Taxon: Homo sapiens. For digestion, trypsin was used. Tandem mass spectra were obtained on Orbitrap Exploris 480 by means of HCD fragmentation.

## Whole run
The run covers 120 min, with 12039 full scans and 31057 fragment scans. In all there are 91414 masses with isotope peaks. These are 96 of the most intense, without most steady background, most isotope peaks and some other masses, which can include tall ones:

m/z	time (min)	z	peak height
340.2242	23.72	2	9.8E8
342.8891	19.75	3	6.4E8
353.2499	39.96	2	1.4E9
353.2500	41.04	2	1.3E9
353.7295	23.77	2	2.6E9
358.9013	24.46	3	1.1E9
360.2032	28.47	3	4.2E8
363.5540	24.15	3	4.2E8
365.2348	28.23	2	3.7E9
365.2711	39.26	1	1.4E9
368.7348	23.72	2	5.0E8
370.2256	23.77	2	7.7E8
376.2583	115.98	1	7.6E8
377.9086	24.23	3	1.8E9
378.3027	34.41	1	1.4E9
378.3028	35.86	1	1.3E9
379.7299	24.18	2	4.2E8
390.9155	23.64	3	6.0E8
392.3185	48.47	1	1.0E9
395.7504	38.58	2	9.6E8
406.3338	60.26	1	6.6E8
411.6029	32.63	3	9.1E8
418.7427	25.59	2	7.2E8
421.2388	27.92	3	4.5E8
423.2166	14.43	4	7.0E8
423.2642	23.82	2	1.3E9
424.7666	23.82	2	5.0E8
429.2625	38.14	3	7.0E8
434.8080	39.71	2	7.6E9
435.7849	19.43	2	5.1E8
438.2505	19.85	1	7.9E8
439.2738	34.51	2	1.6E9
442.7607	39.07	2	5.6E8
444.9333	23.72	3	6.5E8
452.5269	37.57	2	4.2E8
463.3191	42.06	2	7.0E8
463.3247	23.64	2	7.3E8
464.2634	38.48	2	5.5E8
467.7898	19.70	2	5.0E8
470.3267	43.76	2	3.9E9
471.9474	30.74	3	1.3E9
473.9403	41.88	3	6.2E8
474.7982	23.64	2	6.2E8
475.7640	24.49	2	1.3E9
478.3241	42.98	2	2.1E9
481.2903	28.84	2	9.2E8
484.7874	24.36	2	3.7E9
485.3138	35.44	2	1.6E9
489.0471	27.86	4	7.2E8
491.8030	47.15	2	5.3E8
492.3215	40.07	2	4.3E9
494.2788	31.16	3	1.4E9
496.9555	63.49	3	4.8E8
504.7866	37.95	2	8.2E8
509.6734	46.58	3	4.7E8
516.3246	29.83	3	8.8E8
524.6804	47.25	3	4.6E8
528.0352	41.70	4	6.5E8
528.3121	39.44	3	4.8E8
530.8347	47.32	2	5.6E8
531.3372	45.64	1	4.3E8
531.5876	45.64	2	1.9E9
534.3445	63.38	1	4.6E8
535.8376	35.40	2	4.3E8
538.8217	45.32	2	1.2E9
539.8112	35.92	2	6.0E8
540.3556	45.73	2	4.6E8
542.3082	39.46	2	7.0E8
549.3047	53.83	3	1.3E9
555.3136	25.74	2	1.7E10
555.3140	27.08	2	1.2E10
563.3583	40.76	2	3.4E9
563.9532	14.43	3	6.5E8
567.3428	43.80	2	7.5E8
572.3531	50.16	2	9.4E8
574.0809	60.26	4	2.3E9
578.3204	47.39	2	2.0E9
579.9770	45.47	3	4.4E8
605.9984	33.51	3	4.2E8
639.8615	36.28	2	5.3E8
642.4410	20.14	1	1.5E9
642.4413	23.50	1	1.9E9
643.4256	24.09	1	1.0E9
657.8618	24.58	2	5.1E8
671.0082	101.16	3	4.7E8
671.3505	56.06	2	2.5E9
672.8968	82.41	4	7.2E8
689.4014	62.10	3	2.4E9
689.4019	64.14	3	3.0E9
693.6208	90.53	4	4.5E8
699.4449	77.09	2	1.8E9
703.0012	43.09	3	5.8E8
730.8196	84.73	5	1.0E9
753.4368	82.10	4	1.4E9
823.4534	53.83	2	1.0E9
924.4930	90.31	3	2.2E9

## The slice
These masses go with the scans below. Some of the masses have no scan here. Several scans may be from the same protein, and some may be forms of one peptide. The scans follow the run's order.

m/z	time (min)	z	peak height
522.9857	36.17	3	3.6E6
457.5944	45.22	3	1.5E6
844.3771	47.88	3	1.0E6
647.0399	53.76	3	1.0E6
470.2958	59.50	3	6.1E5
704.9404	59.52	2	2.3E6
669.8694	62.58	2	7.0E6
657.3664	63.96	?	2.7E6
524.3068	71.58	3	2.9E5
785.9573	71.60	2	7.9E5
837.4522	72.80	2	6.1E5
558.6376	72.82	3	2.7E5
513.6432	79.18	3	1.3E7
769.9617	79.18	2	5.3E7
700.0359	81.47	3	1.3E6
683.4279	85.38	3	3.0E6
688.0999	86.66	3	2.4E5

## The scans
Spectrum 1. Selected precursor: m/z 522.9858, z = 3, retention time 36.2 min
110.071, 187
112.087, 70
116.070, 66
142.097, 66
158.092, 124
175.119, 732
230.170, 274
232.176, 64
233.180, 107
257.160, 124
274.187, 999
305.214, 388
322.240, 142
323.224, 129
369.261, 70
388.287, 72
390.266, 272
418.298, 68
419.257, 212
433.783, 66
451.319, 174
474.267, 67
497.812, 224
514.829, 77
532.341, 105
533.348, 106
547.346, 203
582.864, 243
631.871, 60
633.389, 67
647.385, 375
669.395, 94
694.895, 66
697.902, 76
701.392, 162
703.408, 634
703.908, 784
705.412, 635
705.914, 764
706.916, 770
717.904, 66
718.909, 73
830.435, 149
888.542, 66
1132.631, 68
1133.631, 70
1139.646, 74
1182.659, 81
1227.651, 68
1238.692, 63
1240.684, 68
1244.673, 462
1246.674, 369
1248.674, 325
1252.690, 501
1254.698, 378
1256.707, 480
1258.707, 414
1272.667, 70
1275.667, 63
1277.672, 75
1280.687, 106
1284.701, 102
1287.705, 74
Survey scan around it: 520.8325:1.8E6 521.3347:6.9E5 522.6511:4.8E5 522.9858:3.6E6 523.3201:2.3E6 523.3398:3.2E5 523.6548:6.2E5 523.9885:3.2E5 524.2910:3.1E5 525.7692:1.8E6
Candidate: (tmtpro)-K(tmtpro)EQVAEVR, probability 99%
Assigned peaks:
175.119,y1
274.187,y2
474.267,y4
701.392,y6
830.435,y7
369.261,b1++
433.783,b2++
497.812,b3++
547.346,b4++
582.864,b5++
647.385,b6++
158.092,y1-NH3
257.160,y2-NH3
112.087,Imm-R-NH3
305.214,tag ion

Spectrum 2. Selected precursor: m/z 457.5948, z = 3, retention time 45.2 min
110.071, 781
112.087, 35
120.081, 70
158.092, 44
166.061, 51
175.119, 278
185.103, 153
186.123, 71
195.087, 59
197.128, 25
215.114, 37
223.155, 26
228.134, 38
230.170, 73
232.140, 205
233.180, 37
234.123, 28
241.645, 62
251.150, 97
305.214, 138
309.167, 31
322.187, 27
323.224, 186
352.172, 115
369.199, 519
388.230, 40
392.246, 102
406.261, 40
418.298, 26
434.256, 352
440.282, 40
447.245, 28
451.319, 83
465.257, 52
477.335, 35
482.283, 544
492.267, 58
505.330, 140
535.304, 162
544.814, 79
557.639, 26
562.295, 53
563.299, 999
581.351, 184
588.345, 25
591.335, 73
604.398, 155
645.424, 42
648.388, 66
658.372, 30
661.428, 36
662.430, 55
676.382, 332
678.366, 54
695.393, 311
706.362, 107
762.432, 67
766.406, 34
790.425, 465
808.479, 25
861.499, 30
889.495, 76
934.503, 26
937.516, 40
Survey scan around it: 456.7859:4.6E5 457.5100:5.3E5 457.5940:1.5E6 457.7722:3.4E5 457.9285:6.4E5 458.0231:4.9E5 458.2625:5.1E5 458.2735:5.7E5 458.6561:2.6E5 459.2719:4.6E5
Candidate: (tmtpro)-EEINVLHGR, probability 99%
Assigned peaks:
175.119,y1
232.140,y2
369.199,y3
185.103,y3++
482.283,y4
241.645,y4++
581.351,y5
695.393,y6
808.479,y7
937.516,y8
434.256,b1
563.299,b2
676.382,b3
790.425,b4
889.495,b5
158.092,y1-NH3
215.114,y2-NH3
352.172,y3-NH3
465.257,y4-NH3
678.366,y6-NH3
658.372,b3-H2O
406.261,a1
535.304,a2
648.388,a3
762.432,a4
861.499,a5
195.087,int(HG)
223.155,int(LH-CO)
228.134,int(IN)
251.150,int(LH)
110.071,Imm-H
112.087,Imm-R-NH3
305.214,tag ion

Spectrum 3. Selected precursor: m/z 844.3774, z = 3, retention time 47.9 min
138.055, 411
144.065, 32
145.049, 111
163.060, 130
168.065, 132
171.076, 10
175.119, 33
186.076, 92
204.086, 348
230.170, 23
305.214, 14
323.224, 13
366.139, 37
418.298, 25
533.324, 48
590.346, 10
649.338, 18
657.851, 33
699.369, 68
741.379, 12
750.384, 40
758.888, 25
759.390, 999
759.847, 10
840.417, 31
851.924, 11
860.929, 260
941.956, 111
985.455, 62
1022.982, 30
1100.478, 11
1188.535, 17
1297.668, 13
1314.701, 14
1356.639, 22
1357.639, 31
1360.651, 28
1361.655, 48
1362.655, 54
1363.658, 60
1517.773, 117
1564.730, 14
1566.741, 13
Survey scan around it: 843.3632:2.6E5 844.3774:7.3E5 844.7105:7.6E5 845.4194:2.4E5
Candidate: (tmtpro)-LDGSTN(HexNAc2Hex5)FTR, probability 90%
Assigned peaks:
175.119,y1
418.298,b1
533.324,b2
590.346,b3
138.055,HexNAc fragment oxonium
144.065,HexNAc fragment oxonium
168.065,HexNAc-2H2O oxonium
186.076,HexNAc-H2O oxonium
204.086,HexNAc oxonium
366.139,HexHexNAc oxonium
657.851,Y0++
759.390,Y1++
860.929,Y2++
941.956,Y3++
1022.982,Y4++
1314.701,Y0
1517.773,Y1
305.214,tag ion

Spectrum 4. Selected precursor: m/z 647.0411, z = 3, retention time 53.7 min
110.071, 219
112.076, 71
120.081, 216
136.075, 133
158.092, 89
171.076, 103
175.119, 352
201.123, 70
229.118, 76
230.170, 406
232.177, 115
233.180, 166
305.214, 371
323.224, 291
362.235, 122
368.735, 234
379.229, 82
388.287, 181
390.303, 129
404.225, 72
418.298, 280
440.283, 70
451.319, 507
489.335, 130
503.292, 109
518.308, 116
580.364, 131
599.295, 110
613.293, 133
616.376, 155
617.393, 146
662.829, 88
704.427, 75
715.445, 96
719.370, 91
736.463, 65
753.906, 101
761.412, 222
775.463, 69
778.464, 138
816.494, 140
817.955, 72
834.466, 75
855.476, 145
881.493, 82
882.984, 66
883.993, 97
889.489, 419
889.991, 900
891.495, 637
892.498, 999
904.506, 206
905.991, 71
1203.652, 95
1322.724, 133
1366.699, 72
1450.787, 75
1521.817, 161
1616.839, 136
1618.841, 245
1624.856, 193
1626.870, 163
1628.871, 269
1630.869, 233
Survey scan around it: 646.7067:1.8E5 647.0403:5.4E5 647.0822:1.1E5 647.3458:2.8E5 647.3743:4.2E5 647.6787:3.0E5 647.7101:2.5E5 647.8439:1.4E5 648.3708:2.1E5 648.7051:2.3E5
Candidate: (tmtpro)-IAQSAELADREK(tmtpro), probability 99%
Assigned peaks:
451.319,y1
580.364,y2
736.463,y3
368.735,y3++
518.308,y6++
1322.724,y9
1450.787,y10
1521.817,y11
761.412,y11++
418.298,b1
489.335,b2
617.393,b3
704.427,b4
775.463,b5
904.506,b6
1203.652,b9
834.466,y4-NH3
390.303,a1
305.214,tag ion

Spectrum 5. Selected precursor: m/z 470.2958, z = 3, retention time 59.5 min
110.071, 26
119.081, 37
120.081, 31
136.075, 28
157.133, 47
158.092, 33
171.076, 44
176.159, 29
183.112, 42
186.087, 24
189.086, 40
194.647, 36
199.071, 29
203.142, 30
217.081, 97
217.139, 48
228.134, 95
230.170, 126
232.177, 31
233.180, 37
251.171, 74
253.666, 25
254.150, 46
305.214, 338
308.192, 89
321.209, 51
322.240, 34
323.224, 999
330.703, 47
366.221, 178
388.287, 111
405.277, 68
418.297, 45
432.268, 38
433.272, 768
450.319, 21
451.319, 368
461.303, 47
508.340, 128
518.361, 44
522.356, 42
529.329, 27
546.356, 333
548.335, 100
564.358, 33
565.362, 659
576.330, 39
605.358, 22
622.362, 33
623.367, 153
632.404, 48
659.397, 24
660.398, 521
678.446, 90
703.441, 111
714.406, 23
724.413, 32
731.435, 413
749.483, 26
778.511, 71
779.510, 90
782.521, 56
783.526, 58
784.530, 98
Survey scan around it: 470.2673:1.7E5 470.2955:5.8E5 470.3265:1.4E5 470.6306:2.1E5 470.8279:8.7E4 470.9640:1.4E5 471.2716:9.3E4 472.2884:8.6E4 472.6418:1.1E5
Candidate: (tmtpro)-QLNALNK(tmtpro), probability 99%
Assigned peaks:
451.319,y1
565.362,y2
678.446,y3
749.483,y4
432.268,y5++
433.272,b1
546.356,b2
660.398,b3
731.435,b4
548.335,y2-NH3
529.329,b2-NH3
714.406,b4-NH3
405.277,a1
518.361,a2
632.404,a3
703.441,a4
158.092,int(NA-CO)
186.087,int(NA)
228.134,int(LN)
305.214,tag ion

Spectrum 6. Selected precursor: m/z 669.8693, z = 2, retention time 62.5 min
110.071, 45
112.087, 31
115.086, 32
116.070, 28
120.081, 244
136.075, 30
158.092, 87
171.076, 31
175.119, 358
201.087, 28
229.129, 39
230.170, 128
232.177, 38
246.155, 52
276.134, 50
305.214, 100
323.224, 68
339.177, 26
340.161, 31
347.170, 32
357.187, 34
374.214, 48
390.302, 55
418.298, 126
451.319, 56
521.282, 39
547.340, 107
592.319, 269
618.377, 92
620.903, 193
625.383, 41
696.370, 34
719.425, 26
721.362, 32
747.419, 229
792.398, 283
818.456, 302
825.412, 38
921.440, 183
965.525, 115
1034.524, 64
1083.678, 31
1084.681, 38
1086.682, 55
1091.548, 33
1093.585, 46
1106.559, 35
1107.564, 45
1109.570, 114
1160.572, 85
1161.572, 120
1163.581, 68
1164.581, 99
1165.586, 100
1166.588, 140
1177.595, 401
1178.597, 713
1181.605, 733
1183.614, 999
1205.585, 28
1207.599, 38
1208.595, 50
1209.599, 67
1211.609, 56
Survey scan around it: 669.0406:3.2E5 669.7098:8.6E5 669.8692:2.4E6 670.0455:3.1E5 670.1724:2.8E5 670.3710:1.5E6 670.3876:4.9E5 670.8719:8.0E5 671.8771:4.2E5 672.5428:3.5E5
Candidate: (tmtpro)-LQ(deam)AEAFQAR, probability 99%
Assigned peaks:
175.119,y1
246.155,y2
374.214,y3
521.282,y4
592.319,y5
721.362,y6
792.398,y7
921.440,y8
418.298,b1
547.340,b2
618.377,b3
747.419,b4
818.456,b5
965.525,b6
1093.585,b7
158.092,y1-NH3
229.129,y2-NH3
357.187,y3-NH3
390.302,a1
719.425,a4
347.170,int(AFQ)
112.087,Imm-R-NH3
120.081,Imm-F
305.214,tag ion

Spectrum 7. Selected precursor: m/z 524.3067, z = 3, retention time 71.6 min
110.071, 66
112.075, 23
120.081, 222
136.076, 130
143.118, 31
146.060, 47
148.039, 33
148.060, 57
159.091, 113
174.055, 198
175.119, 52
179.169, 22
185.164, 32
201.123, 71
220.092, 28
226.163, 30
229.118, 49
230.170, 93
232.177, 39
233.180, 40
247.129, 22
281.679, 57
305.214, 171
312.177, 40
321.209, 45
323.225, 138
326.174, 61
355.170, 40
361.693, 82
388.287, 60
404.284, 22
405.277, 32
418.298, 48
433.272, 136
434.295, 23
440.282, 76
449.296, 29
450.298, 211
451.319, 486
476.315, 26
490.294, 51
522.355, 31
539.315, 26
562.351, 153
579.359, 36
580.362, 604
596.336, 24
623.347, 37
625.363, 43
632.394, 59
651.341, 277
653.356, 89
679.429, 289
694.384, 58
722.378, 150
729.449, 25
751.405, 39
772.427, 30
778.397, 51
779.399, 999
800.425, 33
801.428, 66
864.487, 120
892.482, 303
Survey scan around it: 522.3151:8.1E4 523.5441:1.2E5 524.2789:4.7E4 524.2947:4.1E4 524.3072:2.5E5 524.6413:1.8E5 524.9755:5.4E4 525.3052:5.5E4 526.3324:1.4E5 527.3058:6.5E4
Candidate: (tmtpro)-QW(diox)AGLVEK(tmtpro), probability 90%
Assigned peaks:
451.319,y1
226.163,y1++
580.362,y2
679.429,y3
433.272,b1
651.341,b2
722.378,b3
779.399,b4
892.482,b5
434.295,y1-NH3
562.351,y2-H2O
281.679,y2-H2O++
405.277,a1
623.347,a2
694.384,a3
751.405,a4
864.487,a5
201.123,int(VE-CO)
229.118,int(VE)
159.091,Imm-W
305.214,tag ion

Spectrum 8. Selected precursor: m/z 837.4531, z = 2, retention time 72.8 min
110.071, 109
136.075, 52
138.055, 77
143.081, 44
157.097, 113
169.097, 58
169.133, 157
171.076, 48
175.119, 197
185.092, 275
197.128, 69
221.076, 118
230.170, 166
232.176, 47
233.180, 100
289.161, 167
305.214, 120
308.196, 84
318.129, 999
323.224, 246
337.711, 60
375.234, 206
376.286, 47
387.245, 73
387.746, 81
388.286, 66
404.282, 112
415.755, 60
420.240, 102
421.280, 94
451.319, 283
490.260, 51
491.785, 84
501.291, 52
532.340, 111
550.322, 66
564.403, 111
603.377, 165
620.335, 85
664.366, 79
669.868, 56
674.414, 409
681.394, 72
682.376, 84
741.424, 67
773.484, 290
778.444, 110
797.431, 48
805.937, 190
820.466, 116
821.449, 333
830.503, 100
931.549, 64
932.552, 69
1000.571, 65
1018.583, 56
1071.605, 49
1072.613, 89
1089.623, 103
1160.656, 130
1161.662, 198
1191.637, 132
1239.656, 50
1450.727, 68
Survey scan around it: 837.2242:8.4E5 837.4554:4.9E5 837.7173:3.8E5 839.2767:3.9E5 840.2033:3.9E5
Candidate: (tmtpro)-VQAAVGTSAAPVPSD, probability 99%
Assigned peaks:
221.076,y2
318.129,y3
404.282,b1
532.340,b2
603.377,b3
674.414,b4
773.484,b5
830.503,b6
931.549,b7
1018.583,b8
1089.623,b9
1160.656,b10
1000.571,b8-H2O
1071.605,b9-H2O
376.286,a1
305.214,tag ion
932.552,b7 iso1

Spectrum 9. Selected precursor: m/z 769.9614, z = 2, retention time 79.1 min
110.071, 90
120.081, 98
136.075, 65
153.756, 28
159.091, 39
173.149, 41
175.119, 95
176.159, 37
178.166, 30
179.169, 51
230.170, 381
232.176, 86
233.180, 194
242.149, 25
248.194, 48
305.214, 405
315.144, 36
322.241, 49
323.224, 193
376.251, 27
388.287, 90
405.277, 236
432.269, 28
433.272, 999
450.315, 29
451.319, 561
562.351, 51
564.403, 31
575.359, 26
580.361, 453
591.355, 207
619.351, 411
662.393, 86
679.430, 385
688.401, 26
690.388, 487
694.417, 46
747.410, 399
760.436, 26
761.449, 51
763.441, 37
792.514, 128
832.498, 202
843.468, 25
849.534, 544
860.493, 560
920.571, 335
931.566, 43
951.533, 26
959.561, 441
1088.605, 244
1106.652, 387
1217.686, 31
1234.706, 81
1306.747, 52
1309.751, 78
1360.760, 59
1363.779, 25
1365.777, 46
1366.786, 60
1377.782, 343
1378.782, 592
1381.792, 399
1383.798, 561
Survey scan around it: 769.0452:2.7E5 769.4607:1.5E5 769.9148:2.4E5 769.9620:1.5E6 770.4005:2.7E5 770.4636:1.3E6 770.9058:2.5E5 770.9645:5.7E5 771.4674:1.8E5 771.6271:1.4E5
Against scan 7, the neutral mass is about 31.99 Da lighter. Shared peaks include that scan's b1, y1, y2 and y3. Moved by the same mass: scan 7's b2 to 619.351, b3 to 690.388, b4 to 747.410, b5 to 860.493.
Candidate: (tmtpro)-QWAGLVEK(tmtpro), probability 99%
Assigned peaks:
451.319,y1
580.361,y2
679.430,y3
792.514,y4
849.534,y5
920.571,y6
1106.652,y7
433.272,b1
619.351,b2
690.388,b3
747.410,b4
860.493,b5
959.561,b6
1088.605,b7
562.351,y2-H2O
843.468,b5-NH3
405.277,a1
591.355,a2
662.393,a3
832.498,a5
931.566,a6
761.449,precursor-NH3++
242.149,int(AGL)
315.144,int(WAG)
159.091,Imm-W
305.214,tag ion

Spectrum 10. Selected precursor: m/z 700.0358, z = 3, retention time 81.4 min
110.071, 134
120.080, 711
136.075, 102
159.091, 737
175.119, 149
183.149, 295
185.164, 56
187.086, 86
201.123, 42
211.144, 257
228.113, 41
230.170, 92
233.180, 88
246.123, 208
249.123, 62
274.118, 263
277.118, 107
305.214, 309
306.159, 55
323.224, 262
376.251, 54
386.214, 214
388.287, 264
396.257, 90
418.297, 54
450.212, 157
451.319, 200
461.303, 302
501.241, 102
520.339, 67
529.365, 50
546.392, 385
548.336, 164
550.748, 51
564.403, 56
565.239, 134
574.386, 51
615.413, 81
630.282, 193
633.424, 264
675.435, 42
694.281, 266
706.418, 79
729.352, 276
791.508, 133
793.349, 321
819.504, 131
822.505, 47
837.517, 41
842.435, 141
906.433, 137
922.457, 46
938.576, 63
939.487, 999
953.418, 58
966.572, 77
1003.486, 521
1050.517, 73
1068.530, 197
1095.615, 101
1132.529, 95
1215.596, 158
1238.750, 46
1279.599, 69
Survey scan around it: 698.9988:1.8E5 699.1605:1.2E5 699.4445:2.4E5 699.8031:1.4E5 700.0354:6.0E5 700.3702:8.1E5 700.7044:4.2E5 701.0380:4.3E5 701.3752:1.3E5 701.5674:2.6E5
Candidate: LK(tmtpro)SWFEPLVEDM(ox)QR, probability 99%
Assigned peaks:
175.119,y1
450.212,y3
565.239,y4
694.281,y5
793.349,y6
906.433,y7
1003.486,y8
1132.529,y9
1279.599,y10
546.392,b2
633.424,b3
819.504,b4
966.572,b5
1095.615,b6
386.214,y3-CH4SO
501.241,y4-CH4SO
274.118,y4-H2O++
630.282,y5-CH4SO
729.352,y6-CH4SO
842.435,y7-CH4SO
939.487,y8-CH4SO
1068.530,y9-CH4SO
1215.596,y10-CH4SO
529.365,b2-NH3
615.413,b3-H2O
791.508,a4
938.576,a5
183.149,int(PL-CO)
211.144,int(PL)
249.123,int(FE-CO)
277.118,int(FE)
520.339,int(K(tmtpro)S)
706.418,int(K(tmtpro)SW)
120.080,Imm-F
159.091,Imm-W
305.214,tag ion

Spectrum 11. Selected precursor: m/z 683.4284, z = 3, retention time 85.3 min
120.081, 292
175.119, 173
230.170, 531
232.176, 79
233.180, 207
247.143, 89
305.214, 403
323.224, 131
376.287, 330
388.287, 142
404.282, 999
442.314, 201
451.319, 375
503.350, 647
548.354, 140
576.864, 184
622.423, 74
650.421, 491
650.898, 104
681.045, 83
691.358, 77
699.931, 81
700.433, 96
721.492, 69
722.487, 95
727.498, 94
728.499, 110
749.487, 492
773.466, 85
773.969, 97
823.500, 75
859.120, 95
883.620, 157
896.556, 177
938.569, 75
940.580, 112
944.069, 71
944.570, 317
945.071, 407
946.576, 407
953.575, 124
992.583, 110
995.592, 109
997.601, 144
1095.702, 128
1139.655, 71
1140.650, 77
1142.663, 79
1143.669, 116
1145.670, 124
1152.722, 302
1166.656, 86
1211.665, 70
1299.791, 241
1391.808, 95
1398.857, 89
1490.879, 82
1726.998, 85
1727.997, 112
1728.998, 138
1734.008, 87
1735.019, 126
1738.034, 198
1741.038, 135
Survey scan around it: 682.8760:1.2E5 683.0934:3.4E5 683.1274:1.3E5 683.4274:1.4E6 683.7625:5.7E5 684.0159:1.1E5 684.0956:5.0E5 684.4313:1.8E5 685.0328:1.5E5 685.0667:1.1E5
Candidate: (tmtpro)-VVFVFGPDK(tmtpro)K(tmtpro), probability 99%
Assigned peaks:
451.319,y1
883.620,y2
442.314,y2++
1095.702,y4
548.354,y4++
1152.722,y5
576.864,y5++
1299.791,y6
1398.857,y7
699.931,y7++
773.466,y8++
404.282,b1
503.350,b2
650.421,b3
749.487,b4
896.556,b5
953.575,b6
376.287,a1
622.423,a3
721.492,a4
247.143,int(VF)
120.081,Imm-F
305.214,tag ion
700.433,y7++ iso1
773.969,y8++ iso1

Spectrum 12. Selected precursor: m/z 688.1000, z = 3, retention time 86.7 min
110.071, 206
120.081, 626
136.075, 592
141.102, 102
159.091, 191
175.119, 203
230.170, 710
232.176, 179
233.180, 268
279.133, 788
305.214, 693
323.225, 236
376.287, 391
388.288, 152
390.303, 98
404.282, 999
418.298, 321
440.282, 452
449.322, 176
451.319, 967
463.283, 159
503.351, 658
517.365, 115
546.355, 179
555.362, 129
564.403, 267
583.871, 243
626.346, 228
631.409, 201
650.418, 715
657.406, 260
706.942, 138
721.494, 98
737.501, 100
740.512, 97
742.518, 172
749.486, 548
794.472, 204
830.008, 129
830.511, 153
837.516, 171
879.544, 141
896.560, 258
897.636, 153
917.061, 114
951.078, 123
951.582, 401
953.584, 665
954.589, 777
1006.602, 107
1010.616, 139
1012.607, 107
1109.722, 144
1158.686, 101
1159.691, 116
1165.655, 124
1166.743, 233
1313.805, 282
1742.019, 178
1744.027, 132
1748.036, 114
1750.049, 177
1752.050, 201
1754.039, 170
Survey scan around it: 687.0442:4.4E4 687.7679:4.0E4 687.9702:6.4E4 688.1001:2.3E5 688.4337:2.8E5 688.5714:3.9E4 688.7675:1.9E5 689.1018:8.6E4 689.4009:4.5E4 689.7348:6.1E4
Candidate: none found

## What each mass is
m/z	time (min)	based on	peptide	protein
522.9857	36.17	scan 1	(tmtpro)-K(tmtpro)EQVAEVR	APOE
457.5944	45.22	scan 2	(tmtpro)-EEINVLHGR	FGL2
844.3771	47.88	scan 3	(tmtpro)-LDGSTN(HexNAc2Hex5)FTR	FGL2
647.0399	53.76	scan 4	(tmtpro)-IAQSAELADREK(tmtpro)	MACF1
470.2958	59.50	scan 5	(tmtpro)-QLNALNK(tmtpro)	MACF1 (or a close relative)
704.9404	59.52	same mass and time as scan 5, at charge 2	(tmtpro)-QLNALNK(tmtpro)	MACF1 (or a close relative)
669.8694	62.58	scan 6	(tmtpro)-LQ(deam)AEAFQAR	APOE
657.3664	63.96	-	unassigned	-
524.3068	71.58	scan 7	(tmtpro)-QW(diox)AGLVEK(tmtpro)	APOE
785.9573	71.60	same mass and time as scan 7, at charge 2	(tmtpro)-QW(diox)AGLVEK(tmtpro)	APOE
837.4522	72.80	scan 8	(tmtpro)-VQAAVGTSAAPVPSD	APOE
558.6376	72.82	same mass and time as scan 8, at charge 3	(tmtpro)-VQAAVGTSAAPVPSD	APOE
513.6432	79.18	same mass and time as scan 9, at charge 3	(tmtpro)-QWAGLVEK(tmtpro)	APOE
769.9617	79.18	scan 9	(tmtpro)-QWAGLVEK(tmtpro)	APOE
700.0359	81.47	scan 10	LK(tmtpro)SWFEPLVEDM(ox)QR	APOE
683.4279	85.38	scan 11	(tmtpro)-VVFVFGPDK(tmtpro)K(tmtpro)	PRDX6
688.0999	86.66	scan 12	unassigned	-

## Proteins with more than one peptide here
- Scans 1, 6, 7, 8, 9 and 10: 5 peptides of Apolipoprotein E (APOE, P02649). These scans cover residues 251-258 and 270-315 of its 317 residues.
- Scans 2 and 3: 2 peptides of Fibroleukin (FGL2, Q14314). These scans cover residues 149-157 and 258-266 of its 439 residues.
- Scans 4 and 5: 2 peptides of Microtubule-actin cross-linking factor 1, isoforms 1/2/3/4/5 (MACF1, Q9UPN3). These scans cover residues 1510-1516 and 5411-5422 of its 7388 residues. 1 of the peptides could also come from a close relative.